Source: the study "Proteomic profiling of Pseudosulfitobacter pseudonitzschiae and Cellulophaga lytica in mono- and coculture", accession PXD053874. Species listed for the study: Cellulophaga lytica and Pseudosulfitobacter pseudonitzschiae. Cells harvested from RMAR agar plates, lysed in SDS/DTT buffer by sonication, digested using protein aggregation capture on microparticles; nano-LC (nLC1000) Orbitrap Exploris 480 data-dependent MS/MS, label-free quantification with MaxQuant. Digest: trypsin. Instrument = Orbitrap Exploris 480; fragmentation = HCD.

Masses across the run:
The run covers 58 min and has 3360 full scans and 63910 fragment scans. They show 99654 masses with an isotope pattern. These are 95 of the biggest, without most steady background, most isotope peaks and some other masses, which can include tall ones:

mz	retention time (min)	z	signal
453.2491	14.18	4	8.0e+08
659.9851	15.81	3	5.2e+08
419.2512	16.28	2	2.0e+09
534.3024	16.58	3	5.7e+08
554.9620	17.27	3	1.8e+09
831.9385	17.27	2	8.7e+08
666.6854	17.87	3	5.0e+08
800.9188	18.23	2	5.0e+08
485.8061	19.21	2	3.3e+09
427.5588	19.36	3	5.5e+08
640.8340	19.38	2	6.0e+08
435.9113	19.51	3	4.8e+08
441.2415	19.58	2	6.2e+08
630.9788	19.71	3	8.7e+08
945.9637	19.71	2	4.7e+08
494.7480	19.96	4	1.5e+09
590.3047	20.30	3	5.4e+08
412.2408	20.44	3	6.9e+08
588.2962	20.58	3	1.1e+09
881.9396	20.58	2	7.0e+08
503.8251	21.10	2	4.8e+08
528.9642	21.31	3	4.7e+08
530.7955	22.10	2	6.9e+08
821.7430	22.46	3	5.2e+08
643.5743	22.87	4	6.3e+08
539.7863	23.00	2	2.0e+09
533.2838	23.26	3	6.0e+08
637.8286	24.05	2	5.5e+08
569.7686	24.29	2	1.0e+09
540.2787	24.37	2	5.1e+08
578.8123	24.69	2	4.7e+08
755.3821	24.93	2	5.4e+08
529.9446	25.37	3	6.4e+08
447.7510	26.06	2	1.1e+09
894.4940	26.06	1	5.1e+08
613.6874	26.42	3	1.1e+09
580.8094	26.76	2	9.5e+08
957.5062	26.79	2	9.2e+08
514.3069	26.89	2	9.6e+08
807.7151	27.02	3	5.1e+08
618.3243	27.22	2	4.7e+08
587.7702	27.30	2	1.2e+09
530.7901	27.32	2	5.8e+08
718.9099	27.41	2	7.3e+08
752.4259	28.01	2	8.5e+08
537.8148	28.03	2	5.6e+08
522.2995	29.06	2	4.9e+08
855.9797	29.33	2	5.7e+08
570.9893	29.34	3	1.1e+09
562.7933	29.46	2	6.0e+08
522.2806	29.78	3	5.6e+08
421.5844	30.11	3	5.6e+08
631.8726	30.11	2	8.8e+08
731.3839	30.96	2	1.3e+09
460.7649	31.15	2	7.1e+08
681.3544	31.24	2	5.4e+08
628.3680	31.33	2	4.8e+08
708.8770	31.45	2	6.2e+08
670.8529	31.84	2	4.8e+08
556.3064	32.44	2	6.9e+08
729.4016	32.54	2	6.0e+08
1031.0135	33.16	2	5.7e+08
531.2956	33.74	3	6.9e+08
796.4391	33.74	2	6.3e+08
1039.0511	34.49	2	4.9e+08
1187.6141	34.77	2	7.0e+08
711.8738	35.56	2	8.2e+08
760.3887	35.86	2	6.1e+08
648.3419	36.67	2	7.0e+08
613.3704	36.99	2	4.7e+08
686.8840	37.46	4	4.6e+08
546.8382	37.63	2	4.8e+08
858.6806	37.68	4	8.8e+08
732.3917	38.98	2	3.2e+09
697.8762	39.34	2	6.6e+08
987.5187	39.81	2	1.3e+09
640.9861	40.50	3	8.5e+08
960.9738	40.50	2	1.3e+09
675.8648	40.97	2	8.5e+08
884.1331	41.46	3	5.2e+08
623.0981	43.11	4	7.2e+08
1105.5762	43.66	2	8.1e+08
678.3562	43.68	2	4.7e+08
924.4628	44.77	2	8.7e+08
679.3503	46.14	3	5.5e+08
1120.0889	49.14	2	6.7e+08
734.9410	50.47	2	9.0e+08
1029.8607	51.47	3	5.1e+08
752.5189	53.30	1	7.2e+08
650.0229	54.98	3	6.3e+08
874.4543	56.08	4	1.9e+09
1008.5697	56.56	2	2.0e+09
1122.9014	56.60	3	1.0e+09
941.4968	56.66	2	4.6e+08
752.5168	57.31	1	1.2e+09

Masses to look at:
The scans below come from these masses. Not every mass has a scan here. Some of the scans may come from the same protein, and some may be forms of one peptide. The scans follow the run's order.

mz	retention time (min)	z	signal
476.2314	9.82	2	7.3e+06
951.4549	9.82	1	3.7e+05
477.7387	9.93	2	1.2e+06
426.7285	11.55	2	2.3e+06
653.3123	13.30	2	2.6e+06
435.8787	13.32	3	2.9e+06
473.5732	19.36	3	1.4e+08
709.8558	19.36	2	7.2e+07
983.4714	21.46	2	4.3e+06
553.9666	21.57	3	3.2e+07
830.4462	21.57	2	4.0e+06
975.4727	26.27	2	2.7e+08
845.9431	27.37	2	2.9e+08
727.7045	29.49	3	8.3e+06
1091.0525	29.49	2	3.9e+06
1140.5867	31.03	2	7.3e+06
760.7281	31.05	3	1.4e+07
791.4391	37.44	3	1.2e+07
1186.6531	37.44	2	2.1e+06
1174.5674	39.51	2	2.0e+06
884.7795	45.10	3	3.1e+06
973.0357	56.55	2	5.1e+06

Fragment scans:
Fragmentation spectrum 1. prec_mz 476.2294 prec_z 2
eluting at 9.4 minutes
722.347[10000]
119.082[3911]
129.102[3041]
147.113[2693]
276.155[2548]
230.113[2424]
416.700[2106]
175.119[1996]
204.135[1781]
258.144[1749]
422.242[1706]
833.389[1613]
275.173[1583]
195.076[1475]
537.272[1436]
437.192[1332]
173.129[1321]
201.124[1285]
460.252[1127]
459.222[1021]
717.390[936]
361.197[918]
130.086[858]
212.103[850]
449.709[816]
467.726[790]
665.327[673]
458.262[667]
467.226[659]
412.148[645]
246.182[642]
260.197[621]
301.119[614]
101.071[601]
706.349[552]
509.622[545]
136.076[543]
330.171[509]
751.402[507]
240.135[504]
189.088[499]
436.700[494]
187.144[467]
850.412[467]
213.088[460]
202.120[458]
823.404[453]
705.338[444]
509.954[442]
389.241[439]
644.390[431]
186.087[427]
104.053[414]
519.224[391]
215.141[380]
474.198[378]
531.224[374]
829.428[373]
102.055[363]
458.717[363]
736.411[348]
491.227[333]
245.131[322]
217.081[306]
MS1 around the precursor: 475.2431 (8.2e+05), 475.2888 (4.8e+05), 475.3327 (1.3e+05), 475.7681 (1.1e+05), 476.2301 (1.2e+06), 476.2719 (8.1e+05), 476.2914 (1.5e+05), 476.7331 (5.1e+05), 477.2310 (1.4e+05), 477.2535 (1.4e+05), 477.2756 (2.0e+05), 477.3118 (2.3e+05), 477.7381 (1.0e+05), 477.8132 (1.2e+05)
Likeliest peptide: TQGQDFAGK, 99%
Fragment ions: y1 (147.113), y2 (204.135), y3 (275.173), y4 (422.242), y5 (537.272), y6 (665.327), y7 (722.347), y8 (850.412), b2 (230.113), y1-H2O (129.102), y1-NH3 (130.086), y3-NH3 (258.144), y8-NH3 (833.389), y8-H2O^2+ (416.700), b2-H2O (212.103), b2-NH3 (213.088), a2 (202.120), prec-H2O^2+ (467.226), prec-NH3^2+ (467.726), internal QG (186.087), imm Q (101.071)

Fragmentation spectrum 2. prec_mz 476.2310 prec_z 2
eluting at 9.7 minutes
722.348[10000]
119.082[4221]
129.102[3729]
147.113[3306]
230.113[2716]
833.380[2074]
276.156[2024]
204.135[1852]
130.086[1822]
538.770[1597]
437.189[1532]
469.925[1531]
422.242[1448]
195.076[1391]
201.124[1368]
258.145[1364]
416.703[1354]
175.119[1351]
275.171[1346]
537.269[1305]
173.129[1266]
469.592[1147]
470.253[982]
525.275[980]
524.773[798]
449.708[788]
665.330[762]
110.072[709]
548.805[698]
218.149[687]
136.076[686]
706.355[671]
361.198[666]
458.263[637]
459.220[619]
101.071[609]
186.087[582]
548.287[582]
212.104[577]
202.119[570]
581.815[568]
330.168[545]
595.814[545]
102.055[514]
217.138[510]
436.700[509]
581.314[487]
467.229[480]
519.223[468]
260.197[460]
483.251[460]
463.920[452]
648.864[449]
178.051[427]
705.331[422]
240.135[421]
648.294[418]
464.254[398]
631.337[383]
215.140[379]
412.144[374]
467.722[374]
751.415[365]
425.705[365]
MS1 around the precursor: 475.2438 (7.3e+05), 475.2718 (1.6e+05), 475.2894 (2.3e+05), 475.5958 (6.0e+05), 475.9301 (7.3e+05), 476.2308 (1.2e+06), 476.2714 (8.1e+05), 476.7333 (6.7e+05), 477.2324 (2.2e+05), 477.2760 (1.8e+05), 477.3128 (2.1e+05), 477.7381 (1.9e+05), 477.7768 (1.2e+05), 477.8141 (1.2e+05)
Same precursor as scan 1 and at about the same time. Recurring here: scan 1's b2, y1, y2, y3, y4, y5, y6 and y7.
Likeliest peptide: TQGQDFAGK, 99%
Fragment ions: y1 (147.113), y2 (204.135), y3 (275.171), y4 (422.242), y5 (537.269), y6 (665.330), y7 (722.348), y8^2+ (425.705), b2 (230.113), y1-H2O (129.102), y1-NH3 (130.086), y3-NH3 (258.145), y6-NH3 (648.294), y7-NH3 (705.331), y8-NH3 (833.380), y8-H2O^2+ (416.703), b2-H2O (212.104), a2 (202.119), prec-H2O^2+ (467.229), prec-NH3^2+ (467.722), internal QG (186.087), imm Q (101.071)

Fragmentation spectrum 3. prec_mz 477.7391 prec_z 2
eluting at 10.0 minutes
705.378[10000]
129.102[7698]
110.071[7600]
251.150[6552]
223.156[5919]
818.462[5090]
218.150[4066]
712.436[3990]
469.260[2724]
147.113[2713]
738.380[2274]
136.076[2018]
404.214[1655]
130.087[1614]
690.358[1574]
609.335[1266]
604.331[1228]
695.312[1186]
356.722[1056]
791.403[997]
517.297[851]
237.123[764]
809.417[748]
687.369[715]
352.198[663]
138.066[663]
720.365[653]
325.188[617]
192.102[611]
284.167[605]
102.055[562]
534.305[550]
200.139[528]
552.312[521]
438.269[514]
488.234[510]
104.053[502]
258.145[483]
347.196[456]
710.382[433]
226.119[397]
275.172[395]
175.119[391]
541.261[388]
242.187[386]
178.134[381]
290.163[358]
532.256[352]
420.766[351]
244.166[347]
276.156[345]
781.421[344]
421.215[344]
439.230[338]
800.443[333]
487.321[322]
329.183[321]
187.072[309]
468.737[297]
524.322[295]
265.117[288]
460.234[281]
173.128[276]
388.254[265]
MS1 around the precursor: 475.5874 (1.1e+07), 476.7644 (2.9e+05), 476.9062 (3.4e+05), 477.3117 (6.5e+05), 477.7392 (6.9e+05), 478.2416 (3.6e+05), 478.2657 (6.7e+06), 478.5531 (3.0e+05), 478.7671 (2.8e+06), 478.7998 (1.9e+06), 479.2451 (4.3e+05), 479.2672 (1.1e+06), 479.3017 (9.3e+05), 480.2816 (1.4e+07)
Likeliest peptide: YTSATFHK, 40%
Fragment ions: y1 (147.113), y2 (284.167), y6 (690.358), y7 (791.403), b2 (265.117), y1-H2O (129.102), y1-NH3 (130.087), a2 (237.123), prec-H2O^2+ (468.737), imm H (110.071), imm Y (136.076)
Likely interfering peptide: HLTSIGEAK, charge 2, m/z 478.26; its peaks: y2 (218.150), b2 (251.150), b3 (352.198), y4 (404.214), b4 (439.230), y5 (517.297), b5 (552.312), y6 (604.331), b6 (609.335), y7 (705.378), b7 (738.380), b8 (809.417), y8 (818.462)

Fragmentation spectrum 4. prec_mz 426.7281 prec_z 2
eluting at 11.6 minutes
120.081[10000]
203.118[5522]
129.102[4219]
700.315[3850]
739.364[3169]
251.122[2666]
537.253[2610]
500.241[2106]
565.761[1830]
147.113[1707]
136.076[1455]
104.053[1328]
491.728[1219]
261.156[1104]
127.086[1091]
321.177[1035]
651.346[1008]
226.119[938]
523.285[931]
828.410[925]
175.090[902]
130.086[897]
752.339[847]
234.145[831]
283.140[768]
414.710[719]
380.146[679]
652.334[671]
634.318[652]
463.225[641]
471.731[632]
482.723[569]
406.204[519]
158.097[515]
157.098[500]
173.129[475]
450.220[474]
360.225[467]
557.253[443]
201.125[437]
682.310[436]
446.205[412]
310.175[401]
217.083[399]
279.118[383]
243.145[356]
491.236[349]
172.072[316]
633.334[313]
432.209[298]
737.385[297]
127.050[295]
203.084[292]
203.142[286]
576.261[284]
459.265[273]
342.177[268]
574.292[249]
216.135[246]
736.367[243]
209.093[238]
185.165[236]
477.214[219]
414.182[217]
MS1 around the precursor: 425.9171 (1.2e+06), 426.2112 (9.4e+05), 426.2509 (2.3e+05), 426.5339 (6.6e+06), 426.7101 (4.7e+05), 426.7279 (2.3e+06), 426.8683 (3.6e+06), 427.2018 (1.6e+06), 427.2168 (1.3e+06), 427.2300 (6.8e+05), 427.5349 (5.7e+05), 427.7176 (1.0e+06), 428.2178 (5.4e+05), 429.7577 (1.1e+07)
Likeliest peptide: ISEYVNK, 99%
Fragment ions: y1 (147.113), y2 (261.156), y3 (360.225), y4 (523.285), y5 (652.334), y6 (739.364), b2 (201.125), y1-H2O (129.102), y1-NH3 (130.086), y2-H2O (243.145), y5-H2O (634.318), b5-H2O (574.292), a2 (173.129), imm Y (136.076)
Likely interfering peptide: FMGNKYSESSK, charge 3, m/z 426.53; its peaks: y2 (234.145), b2 (279.118), y3 (321.177), y4 (450.220), y5 (537.253), y6 (700.315), y7 (828.410)

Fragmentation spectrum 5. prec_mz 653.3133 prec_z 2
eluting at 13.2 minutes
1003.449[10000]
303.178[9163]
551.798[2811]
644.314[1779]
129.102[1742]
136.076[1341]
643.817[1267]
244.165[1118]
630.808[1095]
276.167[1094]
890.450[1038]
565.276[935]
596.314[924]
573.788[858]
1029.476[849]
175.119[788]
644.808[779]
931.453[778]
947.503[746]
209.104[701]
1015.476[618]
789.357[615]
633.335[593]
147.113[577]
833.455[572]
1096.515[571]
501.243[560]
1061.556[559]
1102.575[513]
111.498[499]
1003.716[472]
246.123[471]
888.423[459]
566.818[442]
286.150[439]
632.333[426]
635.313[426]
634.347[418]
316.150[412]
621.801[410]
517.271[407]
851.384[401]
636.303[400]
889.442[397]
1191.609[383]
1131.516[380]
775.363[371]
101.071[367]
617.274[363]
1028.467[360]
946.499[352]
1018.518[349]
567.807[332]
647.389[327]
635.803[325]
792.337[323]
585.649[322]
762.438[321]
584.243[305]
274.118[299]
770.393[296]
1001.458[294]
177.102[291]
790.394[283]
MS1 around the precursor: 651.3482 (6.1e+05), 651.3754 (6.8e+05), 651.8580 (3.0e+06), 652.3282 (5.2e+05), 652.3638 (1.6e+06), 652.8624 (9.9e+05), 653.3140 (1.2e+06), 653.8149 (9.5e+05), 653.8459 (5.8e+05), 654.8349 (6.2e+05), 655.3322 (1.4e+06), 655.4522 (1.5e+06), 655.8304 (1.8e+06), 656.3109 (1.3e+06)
Likeliest peptide: SWTREEVDQR, 99%
Fragment ions: y1 (175.119), y2 (303.178), y4 (517.271), y6 (775.363), y7 (931.453), b2 (274.118), b6 (789.357), b7 (888.423), b8 (1003.449), b9 (1131.516), y2-NH3 (286.150), y8-NH3 (1015.476), a2 (246.123), prec-H2O^2+ (644.314), prec-NH3^2+ (644.808), imm Q (101.071)

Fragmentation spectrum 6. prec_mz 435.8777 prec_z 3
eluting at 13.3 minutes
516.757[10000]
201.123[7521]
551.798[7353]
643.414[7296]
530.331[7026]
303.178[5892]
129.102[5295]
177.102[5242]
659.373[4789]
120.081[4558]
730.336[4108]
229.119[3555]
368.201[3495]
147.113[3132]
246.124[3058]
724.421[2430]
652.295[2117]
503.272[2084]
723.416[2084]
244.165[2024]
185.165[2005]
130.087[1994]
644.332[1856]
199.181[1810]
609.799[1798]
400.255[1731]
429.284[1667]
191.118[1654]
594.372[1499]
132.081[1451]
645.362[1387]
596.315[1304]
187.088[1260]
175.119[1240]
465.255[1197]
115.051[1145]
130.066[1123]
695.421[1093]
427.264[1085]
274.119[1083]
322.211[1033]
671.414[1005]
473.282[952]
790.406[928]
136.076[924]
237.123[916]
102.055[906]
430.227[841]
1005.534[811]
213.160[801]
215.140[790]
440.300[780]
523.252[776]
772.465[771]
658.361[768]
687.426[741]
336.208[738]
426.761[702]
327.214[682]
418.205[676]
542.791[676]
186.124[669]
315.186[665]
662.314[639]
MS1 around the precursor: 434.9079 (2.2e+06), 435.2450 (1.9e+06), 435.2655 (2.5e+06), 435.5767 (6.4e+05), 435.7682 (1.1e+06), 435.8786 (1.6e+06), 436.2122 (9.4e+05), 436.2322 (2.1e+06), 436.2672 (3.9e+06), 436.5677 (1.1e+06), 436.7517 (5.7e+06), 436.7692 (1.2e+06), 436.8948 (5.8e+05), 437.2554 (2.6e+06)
The same neutral mass as scan 5, in a different charge state and at about the same time. Shared peaks include scan 5's b2, y1 and y2.
Likeliest peptide: SWTREEVDQR, 98%
Fragment ions: y1 (175.119), y2 (303.178), y3 (418.205), y8^2+ (516.757), y9^2+ (609.799), b2 (274.119), a2 (246.124), imm E (102.055)

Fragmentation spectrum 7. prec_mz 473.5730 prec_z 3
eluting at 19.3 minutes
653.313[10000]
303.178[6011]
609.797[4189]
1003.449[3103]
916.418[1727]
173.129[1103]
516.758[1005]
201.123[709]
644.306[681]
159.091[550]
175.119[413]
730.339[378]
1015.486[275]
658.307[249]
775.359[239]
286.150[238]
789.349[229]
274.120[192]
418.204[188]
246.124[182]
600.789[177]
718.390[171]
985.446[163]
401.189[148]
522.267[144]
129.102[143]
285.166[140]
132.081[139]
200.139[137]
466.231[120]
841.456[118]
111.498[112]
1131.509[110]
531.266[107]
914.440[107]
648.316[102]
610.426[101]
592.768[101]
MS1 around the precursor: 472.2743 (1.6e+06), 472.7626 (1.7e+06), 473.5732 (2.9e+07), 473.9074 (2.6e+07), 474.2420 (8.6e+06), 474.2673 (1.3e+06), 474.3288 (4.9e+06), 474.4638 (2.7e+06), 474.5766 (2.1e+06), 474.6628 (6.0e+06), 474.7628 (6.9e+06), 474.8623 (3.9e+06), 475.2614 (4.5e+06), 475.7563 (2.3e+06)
Compared with scan 5, the neutral mass is about 113.09 Da heavier. Shared peaks include scan 5's y1, y2 and y6.
Likeliest peptide: ISWTREEVDQR, 99%
Fragment ions: y1 (175.119), y2 (303.178), y3 (418.204), y6 (775.359), y7^2+ (466.231), y8^2+ (516.758), y9^2+ (609.797), y10^2+ (653.313), b2 (201.123), y2-H2O (285.166), y2-NH3 (286.150), y7-NH3 (914.440), y8-NH3 (1015.486), y9-H2O^2+ (600.789), y10-H2O^2+ (644.306), a2 (173.129), internal SW-CO (246.124), internal SW (274.120), internal SWTR (531.266), imm W (159.091)

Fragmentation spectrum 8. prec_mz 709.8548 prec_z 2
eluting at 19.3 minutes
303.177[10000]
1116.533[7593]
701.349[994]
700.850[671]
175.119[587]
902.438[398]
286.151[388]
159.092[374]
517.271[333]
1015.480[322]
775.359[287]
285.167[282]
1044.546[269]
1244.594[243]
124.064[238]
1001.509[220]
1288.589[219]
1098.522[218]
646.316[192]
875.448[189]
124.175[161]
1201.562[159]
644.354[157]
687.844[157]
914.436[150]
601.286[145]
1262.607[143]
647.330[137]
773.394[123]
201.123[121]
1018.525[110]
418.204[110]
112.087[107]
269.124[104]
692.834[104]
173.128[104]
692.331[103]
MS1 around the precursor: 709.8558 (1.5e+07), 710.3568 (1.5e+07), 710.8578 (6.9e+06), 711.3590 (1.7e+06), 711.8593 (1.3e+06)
Same neutral mass as scan 7, at another charge and at about the same time. Recurring here: that scan's b2, y1, y2, y3 and y6.
Likeliest peptide: ISWTREEVDQR, 99%
Fragment ions: y1 (175.119), y2 (303.177), y3 (418.204), y4 (517.271), y5 (646.316), y6 (775.359), b2 (201.123), b5 (644.354), b6 (773.394), b7 (902.438), b8 (1001.509), b9 (1116.533), b10 (1244.594), y2-H2O (285.167), y2-NH3 (286.151), y7-NH3 (914.436), y8-NH3 (1015.480), y9-NH3 (1201.562), y9-NH3^2+ (601.286), y10-NH3 (1288.589), b9-H2O (1098.522), a2 (173.128), prec-H2O^2+ (700.850), prec-NH3^2+ (701.349), imm R-NH3 (112.087), imm W (159.092)

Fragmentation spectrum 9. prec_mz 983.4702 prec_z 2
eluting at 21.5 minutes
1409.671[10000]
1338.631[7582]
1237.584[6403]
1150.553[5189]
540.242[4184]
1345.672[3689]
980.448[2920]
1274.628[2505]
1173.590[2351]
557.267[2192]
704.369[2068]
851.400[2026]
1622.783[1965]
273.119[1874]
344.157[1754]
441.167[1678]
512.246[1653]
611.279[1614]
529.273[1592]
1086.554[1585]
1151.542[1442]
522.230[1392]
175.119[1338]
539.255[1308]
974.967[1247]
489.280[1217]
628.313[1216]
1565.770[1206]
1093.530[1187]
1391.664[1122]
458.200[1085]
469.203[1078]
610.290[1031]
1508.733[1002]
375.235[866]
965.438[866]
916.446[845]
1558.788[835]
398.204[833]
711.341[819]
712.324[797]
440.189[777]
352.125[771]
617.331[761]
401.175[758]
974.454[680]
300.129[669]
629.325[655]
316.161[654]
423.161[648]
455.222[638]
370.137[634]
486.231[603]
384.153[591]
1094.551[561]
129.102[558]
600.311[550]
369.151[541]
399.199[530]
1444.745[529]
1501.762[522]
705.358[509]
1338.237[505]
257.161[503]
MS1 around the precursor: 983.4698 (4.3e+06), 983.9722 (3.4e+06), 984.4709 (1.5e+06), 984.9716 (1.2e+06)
Likeliest peptide: ASNAGGVATSGLEM(ox)SQNSLR, 99%
Fragment ions: y1 (175.119), y3 (375.235), y4 (489.280), y5 (617.331), y6 (704.369), y7 (851.400), y8 (980.448), y9 (1093.530), y10 (1150.553), y11 (1237.584), y12 (1338.631), y13 (1409.671), y14 (1508.733), y15 (1565.770), y16 (1622.783), b3 (273.119), b4 (344.157), b5 (401.175), b6 (458.200), b7 (557.267), y5-NH3 (600.311), y8-CH4SO (916.446), y10-CH4SO (1086.554), y11-CH4SO (1173.590), y12-CH4SO (1274.628), y13-CH4SO (1345.672), y13-H2O (1391.664), y14-CH4SO (1444.745), y15-CH4SO (1501.762), y16-CH4SO (1558.788), b5-NH3 (384.153), b6-H2O (440.189), b7-H2O (539.255), b7-NH3 (540.242), b8-H2O (610.290), b8-NH3 (611.279), b9-H2O (711.341), b9-NH3 (712.324), a4 (316.161), a7 (529.273), internal NAGG (300.129)

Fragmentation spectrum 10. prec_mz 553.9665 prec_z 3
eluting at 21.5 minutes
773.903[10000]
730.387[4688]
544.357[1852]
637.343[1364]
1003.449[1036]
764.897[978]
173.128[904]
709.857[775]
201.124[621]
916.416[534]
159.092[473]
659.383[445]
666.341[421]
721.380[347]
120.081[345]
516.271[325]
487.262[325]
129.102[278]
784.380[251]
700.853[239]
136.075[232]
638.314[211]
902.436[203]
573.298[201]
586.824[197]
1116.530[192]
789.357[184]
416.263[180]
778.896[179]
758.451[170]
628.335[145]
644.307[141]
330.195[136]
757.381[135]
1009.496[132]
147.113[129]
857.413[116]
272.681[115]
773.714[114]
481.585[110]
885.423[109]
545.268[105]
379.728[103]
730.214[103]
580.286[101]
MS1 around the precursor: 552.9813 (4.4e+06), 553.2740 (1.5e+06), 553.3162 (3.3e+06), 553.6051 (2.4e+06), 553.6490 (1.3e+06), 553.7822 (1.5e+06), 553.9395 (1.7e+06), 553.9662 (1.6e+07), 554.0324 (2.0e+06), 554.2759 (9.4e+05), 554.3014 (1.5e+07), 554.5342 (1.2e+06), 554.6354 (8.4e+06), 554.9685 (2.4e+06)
Relative to scan 7, this peptide measures about 241.18 Da heavier. The peaks in common include scan 7's b2. Shifted by that mass, divided by the ion's charge: that scan's y2 to 544.357 (y4 here), y3 to 659.383 (y5 here), y7^2+ to 586.824 (y9^2+ here), y8^2+ to 637.343 (y10^2+ here), y9^2+ to 730.387 (y11^2+ here).
Likeliest peptide: ISWTREEVDQRLK, 99%
Fragment ions: y1 (147.113), y4 (544.357), y4^2+ (272.681), y5 (659.383), y5^2+ (330.195), y6 (758.451), y6^2+ (379.728), y9^2+ (586.824), y10^2+ (637.343), y11^2+ (730.387), y11^3+ (487.262), y12^2+ (773.903), y12^3+ (516.271), b2 (201.124), b7 (902.436), b9 (1116.530), b11^2+ (700.853), b12^2+ (757.381), y1-H2O (129.102), y10-H2O^2+ (628.335), y11-H2O^2+ (721.380), y12-H2O^2+ (764.897), a2 (173.128), imm W (159.092)

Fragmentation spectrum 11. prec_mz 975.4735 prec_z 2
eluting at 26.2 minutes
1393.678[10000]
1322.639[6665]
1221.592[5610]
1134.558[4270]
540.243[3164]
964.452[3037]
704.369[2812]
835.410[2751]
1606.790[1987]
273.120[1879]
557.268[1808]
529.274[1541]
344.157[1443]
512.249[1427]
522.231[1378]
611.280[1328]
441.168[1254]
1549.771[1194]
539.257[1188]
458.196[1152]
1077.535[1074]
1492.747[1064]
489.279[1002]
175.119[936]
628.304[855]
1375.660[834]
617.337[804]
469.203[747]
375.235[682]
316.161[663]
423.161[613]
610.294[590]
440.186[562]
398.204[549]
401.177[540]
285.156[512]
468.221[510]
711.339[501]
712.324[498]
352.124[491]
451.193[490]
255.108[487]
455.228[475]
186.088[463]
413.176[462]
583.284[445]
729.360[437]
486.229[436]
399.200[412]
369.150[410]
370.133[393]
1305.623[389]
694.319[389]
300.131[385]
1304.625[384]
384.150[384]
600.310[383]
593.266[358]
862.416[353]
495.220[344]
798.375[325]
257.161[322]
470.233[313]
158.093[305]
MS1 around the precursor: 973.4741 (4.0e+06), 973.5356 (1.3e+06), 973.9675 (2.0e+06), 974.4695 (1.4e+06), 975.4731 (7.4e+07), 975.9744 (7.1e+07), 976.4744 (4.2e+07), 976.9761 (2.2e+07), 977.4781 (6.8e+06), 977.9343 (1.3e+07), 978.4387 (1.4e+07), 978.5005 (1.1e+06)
Against scan 9, the neutral mass is about 15.99 Da lighter. Recurring here: scan 9's b5, b6, b7, y1, y3, y4, y5 and y6. Shifted by that mass: that scan's y7 to 835.410, y8 to 964.452, y9 to 1077.535, y10 to 1134.558, y11 to 1221.592.
Likeliest peptide: ASNAGGVATSGLEMSQNSLR, 99%
Fragment ions: y1 (175.119), y3 (375.235), y4 (489.279), y5 (617.337), y6 (704.369), y7 (835.410), y8 (964.452), y9 (1077.535), y10 (1134.558), y11 (1221.592), y12 (1322.639), y13 (1393.678), y14 (1492.747), y15 (1549.771), y16 (1606.790), b3 (273.120), b4 (344.157), b5 (401.177), b6 (458.196), b7 (557.268), b8 (628.304), b9 (729.360), y1-NH3 (158.093), y5-NH3 (600.310), y12-H2O (1304.625), y12-NH3 (1305.623), y13-H2O (1375.660), b3-H2O (255.108), b5-NH3 (384.150), b6-H2O (440.186), b7-H2O (539.257), b7-NH3 (540.243), b8-H2O (610.294), b8-NH3 (611.280), b9-H2O (711.339), b9-NH3 (712.324), b10-H2O (798.375), a4 (316.161), a7 (529.274), internal NA (186.088), internal AGGV (285.156), internal NAGG (300.131)

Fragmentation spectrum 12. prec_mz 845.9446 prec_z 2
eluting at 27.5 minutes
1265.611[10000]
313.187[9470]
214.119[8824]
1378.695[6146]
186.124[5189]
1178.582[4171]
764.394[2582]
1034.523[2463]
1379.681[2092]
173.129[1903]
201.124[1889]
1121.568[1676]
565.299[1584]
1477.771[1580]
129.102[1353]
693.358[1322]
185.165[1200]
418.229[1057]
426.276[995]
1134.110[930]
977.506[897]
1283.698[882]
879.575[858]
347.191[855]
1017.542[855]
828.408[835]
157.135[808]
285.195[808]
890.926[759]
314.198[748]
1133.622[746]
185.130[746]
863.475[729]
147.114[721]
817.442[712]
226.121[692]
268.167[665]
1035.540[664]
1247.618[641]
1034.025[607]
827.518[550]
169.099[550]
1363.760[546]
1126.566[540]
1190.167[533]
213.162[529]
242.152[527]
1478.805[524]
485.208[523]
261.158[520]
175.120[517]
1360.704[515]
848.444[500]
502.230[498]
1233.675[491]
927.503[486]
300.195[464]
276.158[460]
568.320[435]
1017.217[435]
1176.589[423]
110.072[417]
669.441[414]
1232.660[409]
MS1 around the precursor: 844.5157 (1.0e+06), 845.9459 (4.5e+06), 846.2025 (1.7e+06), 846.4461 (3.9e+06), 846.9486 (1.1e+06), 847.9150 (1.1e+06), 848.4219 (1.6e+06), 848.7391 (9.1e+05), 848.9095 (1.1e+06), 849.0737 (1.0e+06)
Likeliest peptide: NVVISGSGNVAQFAAEK, 99%
Fragment ions: y1 (147.114), y2 (276.158), y3 (347.191), y4 (418.229), y5 (565.299), y6 (693.358), y7 (764.394), y8 (863.475), y9 (977.506), y10 (1034.523), y11 (1121.568), y12 (1178.582), y13 (1265.611), y14 (1378.695), y15 (1477.771), b2 (214.119), b3 (313.187), b4 (426.276), b9 (828.408), b10 (927.503), b12 (1126.566), y1-H2O (129.102), y13-H2O (1247.618), y14-H2O (1360.704), a2 (186.124), a3 (285.195), internal IS-CO (173.129), internal VI-CO (185.165), internal IS (201.124), internal VI (213.162), internal VIS (300.195)

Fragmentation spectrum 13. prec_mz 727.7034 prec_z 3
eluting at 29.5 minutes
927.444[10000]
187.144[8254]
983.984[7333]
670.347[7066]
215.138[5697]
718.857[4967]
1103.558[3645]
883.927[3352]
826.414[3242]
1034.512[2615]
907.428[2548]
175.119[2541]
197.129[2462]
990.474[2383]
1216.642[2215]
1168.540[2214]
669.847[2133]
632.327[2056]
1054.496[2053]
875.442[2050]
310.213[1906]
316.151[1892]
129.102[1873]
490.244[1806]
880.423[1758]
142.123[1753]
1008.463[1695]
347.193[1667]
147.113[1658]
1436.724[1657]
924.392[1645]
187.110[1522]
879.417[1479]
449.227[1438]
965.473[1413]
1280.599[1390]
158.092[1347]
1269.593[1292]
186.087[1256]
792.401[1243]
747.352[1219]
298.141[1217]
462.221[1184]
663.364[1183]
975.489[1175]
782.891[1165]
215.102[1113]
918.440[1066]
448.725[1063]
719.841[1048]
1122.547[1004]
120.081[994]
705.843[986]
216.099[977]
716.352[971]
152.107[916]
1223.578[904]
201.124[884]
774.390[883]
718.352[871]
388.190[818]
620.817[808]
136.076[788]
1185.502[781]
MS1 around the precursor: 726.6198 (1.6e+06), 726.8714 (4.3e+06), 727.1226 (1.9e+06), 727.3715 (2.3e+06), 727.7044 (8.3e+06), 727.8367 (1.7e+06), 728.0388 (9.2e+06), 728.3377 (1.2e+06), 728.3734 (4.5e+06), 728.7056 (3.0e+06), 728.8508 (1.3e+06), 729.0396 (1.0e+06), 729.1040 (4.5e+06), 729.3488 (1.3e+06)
Likeliest peptide: LTLSDSQGYILDKDGIDAEK, 99%
Fragment ions: y1 (147.113), y3 (347.193), y4 (462.221), y6 (632.327), y7 (747.352), y8 (875.442), y9 (990.474), y10 (1103.558), y11 (1216.642), y13 (1436.724), y14^2+ (782.891), y15^2+ (826.414), y16^2+ (883.927), y17^2+ (927.444), y18^2+ (983.984), y19^2+ (1034.512), b2 (215.138), y1-H2O (129.102), y14-NH3^2+ (774.390), y17-H2O^2+ (918.440), b2-H2O (197.129), b3-H2O (310.213), a2 (187.144), internal QG-CO (158.092), internal QG (186.087), internal LS (201.124), internal SQ (216.099), internal LSD-H2O (298.141), internal LSD (316.151), imm Y (136.076)

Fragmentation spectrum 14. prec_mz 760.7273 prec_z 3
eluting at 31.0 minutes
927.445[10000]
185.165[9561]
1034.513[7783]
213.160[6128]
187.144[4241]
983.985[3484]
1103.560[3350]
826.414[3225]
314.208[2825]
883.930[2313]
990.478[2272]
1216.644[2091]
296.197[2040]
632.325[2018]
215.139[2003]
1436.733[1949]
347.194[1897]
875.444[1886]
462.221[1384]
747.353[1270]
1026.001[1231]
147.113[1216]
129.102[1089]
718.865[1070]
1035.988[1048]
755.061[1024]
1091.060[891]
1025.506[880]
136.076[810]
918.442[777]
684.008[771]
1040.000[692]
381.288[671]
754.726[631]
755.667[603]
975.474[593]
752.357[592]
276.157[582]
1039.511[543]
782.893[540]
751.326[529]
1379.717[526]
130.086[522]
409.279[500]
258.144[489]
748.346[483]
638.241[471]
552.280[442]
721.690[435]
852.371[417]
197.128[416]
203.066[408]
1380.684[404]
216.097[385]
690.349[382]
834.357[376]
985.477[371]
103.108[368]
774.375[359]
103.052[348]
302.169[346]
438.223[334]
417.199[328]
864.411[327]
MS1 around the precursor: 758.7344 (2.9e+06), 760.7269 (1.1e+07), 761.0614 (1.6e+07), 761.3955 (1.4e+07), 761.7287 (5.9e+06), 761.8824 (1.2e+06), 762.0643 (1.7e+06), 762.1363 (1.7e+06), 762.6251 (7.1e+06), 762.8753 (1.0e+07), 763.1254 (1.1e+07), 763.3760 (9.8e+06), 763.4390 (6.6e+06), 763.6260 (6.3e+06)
Against scan 13, the neutral mass is about 99.07 Da heavier. Shared peaks include that scan's y11, y13, y14^2+, y15^2+, y16^2+, y17^2+, y18^2+ and y19^2+. Shifted by that mass: that scan's b2 to 314.208 (b3 here).
Likeliest peptide: VLTLSDSQGYILDKDGIDAEK, 99%
Fragment ions: y1 (147.113), y2 (276.157), y3 (347.194), y4 (462.221), y6 (632.325), y7 (747.353), y8 (875.444), y8^2+ (438.223), y9 (990.478), y10 (1103.560), y10^2+ (552.280), y11 (1216.644), y12 (1379.717), y12^2+ (690.349), y13 (1436.733), y13^2+ (718.865), y14^2+ (782.893), y15^2+ (826.414), y16^2+ (883.930), y17^2+ (927.445), y18^2+ (983.985), y19^2+ (1034.513), y20^2+ (1091.060), b2 (213.160), b3 (314.208), y1-H2O (129.102), y1-NH3 (130.086), y2-H2O (258.144), y14-NH3^2+ (774.375), y17-H2O^2+ (918.442), y18-NH3^2+ (975.474), y19-H2O^2+ (1025.506), y19-NH3^2+ (1026.001), b3-H2O (296.197), b4-H2O (409.279), a2 (185.165), prec-H2O^3+ (754.726), prec-NH3^3+ (755.061), internal LT-CO (187.144), internal LT-H2O (197.128), internal SD (203.066), internal LT (215.139), internal SQ (216.097), internal TLS (302.169), internal TLSD (417.199), imm Y (136.076)

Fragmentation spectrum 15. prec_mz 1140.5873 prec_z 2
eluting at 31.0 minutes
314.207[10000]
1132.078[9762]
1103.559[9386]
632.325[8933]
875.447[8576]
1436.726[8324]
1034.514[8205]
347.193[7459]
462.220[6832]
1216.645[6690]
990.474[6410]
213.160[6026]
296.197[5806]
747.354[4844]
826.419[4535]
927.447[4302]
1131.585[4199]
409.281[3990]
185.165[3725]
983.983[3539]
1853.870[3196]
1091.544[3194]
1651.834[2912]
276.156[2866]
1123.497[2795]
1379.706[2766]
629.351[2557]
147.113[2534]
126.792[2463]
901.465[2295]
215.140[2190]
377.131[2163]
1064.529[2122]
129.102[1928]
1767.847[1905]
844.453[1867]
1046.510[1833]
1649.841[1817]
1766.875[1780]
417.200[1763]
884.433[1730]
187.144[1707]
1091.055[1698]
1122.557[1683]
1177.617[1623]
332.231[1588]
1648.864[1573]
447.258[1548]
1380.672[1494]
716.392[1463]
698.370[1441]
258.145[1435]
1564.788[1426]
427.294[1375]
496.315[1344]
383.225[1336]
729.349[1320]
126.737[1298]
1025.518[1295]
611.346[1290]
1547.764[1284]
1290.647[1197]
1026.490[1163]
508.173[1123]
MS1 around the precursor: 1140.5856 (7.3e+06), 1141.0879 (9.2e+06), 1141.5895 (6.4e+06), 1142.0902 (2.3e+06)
Same neutral mass as scan 14, in a different charge state and at about the same time. Recurring here: that scan's y11, y12, y13, y15^2+, y17^2+, y18^2+, y19^2+ and y20^2+.
Likeliest peptide: VLTLSDSQGYILDKDGIDAEK, 99%
Fragment ions: y1 (147.113), y2 (276.156), y3 (347.193), y4 (462.220), y6 (632.325), y7 (747.354), y8 (875.447), y9 (990.474), y10 (1103.559), y11 (1216.645), y12 (1379.706), y13 (1436.726), y14 (1564.788), y15 (1651.834), y15^2+ (826.419), y16 (1766.875), y17 (1853.870), y17^2+ (927.447), y18^2+ (983.983), y19^2+ (1034.514), y20^2+ (1091.055), b2 (213.160), b3 (314.207), b4 (427.294), b6 (629.351), b7 (716.392), b8 (844.453), b9 (901.465), b10 (1064.529), b11 (1177.617), b15 (1648.864), y1-H2O (129.102), y2-H2O (258.145), y7-H2O (729.349), y14-NH3 (1547.764), y19-H2O^2+ (1025.518), b3-H2O (296.197), b4-H2O (409.281), b5-H2O (496.315), b6-H2O (611.346), b7-H2O (698.370), b9-NH3 (884.433), b10-H2O (1046.510), a2 (185.165), prec-H2O^2+ (1131.585), prec-NH3^2+ (1132.078), internal LT-CO (187.144), internal LT (215.140), internal TLSD (417.200), internal GYIL (447.258)

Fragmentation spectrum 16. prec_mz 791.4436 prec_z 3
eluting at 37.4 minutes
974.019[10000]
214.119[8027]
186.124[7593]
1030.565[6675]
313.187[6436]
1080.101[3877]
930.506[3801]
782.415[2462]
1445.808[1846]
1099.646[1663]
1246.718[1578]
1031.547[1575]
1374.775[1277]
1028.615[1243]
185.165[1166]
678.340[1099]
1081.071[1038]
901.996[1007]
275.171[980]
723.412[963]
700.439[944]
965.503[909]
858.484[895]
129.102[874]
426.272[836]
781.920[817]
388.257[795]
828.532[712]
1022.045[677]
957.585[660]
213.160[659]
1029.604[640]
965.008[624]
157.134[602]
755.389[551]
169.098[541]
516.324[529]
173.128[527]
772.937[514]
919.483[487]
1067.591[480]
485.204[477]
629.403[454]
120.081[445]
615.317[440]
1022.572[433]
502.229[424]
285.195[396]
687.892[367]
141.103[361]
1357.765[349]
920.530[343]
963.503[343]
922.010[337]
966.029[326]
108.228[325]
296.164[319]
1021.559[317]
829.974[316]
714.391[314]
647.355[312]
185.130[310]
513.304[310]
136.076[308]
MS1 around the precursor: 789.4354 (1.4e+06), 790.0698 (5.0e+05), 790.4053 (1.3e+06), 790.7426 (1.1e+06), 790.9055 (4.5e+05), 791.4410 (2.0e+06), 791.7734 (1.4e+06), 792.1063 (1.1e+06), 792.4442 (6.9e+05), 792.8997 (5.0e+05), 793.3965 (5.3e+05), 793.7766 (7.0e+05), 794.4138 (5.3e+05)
Relative to scan 12, the neutral mass is about 681.43 Da heavier. Shared peaks include scan 12's b2, b3 and b4. Moved by the same mass: scan 12's y1 to 828.532 (y8 here), y2 to 957.585 (y9 here), y3 to 1028.615 (y10 here), y4 to 1099.646 (y11 here), y5 to 1246.718 (y12 here).
Likeliest peptide: NVVISGSGNVAQFAAEKALQLGAK, 90%
Fragment ions: y3 (275.171), y4 (388.257), y5 (516.324), y6 (629.403), y7 (700.439), y8 (828.532), y9 (957.585), y10 (1028.615), y11 (1099.646), y12 (1246.718), y13 (1374.775), y13^2+ (687.892), y14 (1445.808), y14^2+ (723.412), y15^2+ (772.937), y16^2+ (829.974), y17^2+ (858.484), y18^2+ (901.996), y19^2+ (930.506), y20^2+ (974.019), y21^2+ (1030.565), y22^2+ (1080.101), b2 (214.119), b3 (313.187), b4 (426.272), b5 (513.304), b8 (714.391), y1-H2O (129.102), y13-NH3 (1357.765), y20-H2O^2+ (965.008), y20-NH3^2+ (965.503), y21-H2O^2+ (1021.559), y21-NH3^2+ (1022.045), b3-NH3 (296.164), a2 (186.124), a3 (285.195), internal AL-CO (157.134), internal AL (185.130), internal VI-CO (185.165), internal VI (213.160), imm F (120.081)

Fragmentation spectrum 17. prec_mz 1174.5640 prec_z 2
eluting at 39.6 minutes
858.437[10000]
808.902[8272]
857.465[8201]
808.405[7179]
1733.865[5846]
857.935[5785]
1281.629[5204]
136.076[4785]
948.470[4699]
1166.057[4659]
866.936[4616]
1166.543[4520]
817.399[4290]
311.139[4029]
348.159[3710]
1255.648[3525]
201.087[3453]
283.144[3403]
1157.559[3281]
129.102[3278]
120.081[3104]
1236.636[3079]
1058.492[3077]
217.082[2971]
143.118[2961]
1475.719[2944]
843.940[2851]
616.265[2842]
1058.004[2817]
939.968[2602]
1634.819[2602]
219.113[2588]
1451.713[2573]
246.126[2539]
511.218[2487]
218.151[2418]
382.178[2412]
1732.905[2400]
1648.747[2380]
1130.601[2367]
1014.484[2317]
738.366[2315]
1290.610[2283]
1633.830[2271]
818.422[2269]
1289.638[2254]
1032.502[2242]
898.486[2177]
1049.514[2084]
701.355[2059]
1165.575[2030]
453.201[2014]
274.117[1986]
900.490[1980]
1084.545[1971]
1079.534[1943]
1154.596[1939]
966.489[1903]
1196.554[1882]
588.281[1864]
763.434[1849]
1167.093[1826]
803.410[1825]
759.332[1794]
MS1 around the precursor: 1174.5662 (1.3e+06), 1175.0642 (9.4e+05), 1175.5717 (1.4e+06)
Likeliest peptide: SWGGSLIRPEATGYGTVYFAES, 90%
Fragment ions: y4 (453.201), y5 (616.265), b2 (274.117), b6 (588.281), b7 (701.355), b8 (857.465), b11 (1154.596), b12 (1255.648), b14 (1475.719), b14^2+ (738.366), b16^2+ (817.399), b17^2+ (866.936), b18^2+ (948.470), y2-H2O (217.082), b16-H2O^2+ (808.405), b16-NH3^2+ (808.902), b17-H2O^2+ (857.935), b17-NH3^2+ (858.437), b18-NH3^2+ (939.968), a2 (246.126), prec-H2O^2+ (1165.575), prec-NH3^2+ (1166.057), internal EA (201.087), internal FA (219.113), internal YF-CO (283.144), internal YF (311.139), internal YFA (382.178), internal YFAE (511.218), imm F (120.081), imm Y (136.076)

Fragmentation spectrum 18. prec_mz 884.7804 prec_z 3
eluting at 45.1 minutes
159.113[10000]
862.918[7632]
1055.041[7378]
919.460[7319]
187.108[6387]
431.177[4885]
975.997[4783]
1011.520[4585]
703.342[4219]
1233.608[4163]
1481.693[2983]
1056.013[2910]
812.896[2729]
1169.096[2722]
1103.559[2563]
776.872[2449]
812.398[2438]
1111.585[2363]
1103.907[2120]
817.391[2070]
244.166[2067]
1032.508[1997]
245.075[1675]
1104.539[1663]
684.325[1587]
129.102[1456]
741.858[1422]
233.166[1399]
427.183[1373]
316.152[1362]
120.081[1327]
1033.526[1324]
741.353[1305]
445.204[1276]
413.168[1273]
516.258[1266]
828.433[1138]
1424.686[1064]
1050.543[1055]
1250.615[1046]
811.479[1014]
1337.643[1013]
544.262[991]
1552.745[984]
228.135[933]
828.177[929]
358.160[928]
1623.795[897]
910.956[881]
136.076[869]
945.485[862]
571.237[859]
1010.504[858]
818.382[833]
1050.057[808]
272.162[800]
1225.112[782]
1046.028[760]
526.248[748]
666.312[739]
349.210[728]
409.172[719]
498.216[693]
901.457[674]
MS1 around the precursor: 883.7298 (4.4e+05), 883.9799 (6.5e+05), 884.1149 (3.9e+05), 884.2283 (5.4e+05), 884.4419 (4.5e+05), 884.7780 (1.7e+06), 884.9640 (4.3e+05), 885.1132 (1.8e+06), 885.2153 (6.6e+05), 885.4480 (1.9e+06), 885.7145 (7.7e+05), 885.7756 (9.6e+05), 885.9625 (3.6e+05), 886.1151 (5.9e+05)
Likeliest peptide: no reliable match

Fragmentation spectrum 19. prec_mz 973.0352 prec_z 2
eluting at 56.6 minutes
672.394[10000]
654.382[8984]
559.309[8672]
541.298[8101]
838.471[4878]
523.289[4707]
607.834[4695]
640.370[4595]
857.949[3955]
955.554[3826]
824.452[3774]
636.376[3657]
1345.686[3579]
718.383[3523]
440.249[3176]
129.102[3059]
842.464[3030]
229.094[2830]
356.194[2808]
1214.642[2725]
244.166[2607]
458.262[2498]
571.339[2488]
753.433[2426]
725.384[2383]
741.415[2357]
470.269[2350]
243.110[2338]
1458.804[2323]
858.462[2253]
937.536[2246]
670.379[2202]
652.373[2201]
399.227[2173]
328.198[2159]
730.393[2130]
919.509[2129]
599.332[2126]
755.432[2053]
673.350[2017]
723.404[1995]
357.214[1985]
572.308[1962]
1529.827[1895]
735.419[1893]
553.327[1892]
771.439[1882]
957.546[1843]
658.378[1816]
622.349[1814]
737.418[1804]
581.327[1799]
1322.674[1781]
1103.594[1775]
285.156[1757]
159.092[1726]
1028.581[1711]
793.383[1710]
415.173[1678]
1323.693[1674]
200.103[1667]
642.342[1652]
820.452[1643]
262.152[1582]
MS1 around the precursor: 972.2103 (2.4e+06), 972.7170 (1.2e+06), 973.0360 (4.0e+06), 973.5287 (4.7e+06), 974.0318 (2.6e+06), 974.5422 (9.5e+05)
Likeliest peptide: GANIAGFVKVADAMLAQGVI, 99%
Fragment ions: b3 (243.110), b4 (356.194), b8 (730.393), b10 (957.546), b11 (1028.581), b12^2+ (572.308), b13 (1214.642), b13^2+ (607.834), b14 (1345.686), b14^2+ (673.350), b15 (1458.804), b16 (1529.827), b18^2+ (857.949), y4-NH3 (399.227), y5-NH3 (470.269), y12-H2O^2+ (599.332), a4 (328.198), internal QGV (285.156)

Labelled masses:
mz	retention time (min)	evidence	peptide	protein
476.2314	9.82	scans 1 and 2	TQGQDFAGK	Glutamate dehydrogenase (F0REU0)
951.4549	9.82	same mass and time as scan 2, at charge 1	TQGQDFAGK	Glutamate dehydrogenase (F0REU0)
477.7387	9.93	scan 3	YTSATFHK (only a guess)	Glutamate dehydrogenase (F0REU0), if the peptide is right
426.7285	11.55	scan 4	ISEYVNK	Glutamate dehydrogenase (F0REU0)
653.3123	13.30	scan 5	SWTREEVDQR	Glutamate dehydrogenase (F0REU0)
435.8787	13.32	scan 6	SWTREEVDQR	Glutamate dehydrogenase (F0REU0)
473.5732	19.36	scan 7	ISWTREEVDQR	Glutamate dehydrogenase (F0REU0)
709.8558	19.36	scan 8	ISWTREEVDQR	Glutamate dehydrogenase (F0REU0)
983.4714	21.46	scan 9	ASNAGGVATSGLEM(ox)SQNSLR	Glutamate dehydrogenase (F0REU0)
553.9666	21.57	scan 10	ISWTREEVDQRLK	Glutamate dehydrogenase (F0REU0)
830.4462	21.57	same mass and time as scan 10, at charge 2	ISWTREEVDQRLK	Glutamate dehydrogenase (F0REU0)
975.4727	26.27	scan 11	ASNAGGVATSGLEMSQNSLR	Glutamate dehydrogenase (F0REU0)
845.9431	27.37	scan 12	NVVISGSGNVAQFAAEK	Glutamate dehydrogenase (F0REU0)
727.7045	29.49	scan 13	LTLSDSQGYILDKDGIDAEK	Glutamate dehydrogenase (F0REU0)
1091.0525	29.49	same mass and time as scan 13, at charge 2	LTLSDSQGYILDKDGIDAEK	Glutamate dehydrogenase (F0REU0)
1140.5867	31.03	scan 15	VLTLSDSQGYILDKDGIDAEK	Glutamate dehydrogenase (F0REU0)
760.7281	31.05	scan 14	VLTLSDSQGYILDKDGIDAEK	Glutamate dehydrogenase (F0REU0)
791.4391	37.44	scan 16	NVVISGSGNVAQFAAEKALQLGAK	Glutamate dehydrogenase (F0REU0)
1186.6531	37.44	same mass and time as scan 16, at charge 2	NVVISGSGNVAQFAAEKALQLGAK	Glutamate dehydrogenase (F0REU0)
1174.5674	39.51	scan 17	SWGGSLIRPEATGYGTVYFAES	Glutamate dehydrogenase (F0REU0)
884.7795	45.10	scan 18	unlabelled	-
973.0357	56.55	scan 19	GANIAGFVKVADAMLAQGVI	Glutamate dehydrogenase (F0REU0)

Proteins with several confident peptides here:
- Scans 1, 2, 4, 5, 6, 7, 8, 9, 10, 11, 12, 13, 14, 15, 16, 17 and 19: 12 peptides of Glutamate dehydrogenase (Celly_1066, F0REU0). These scans cover residues 198-219, 223-276, 291-297, 370-402 and 428-447 of its 447 residues. Scan 3 may belong here too.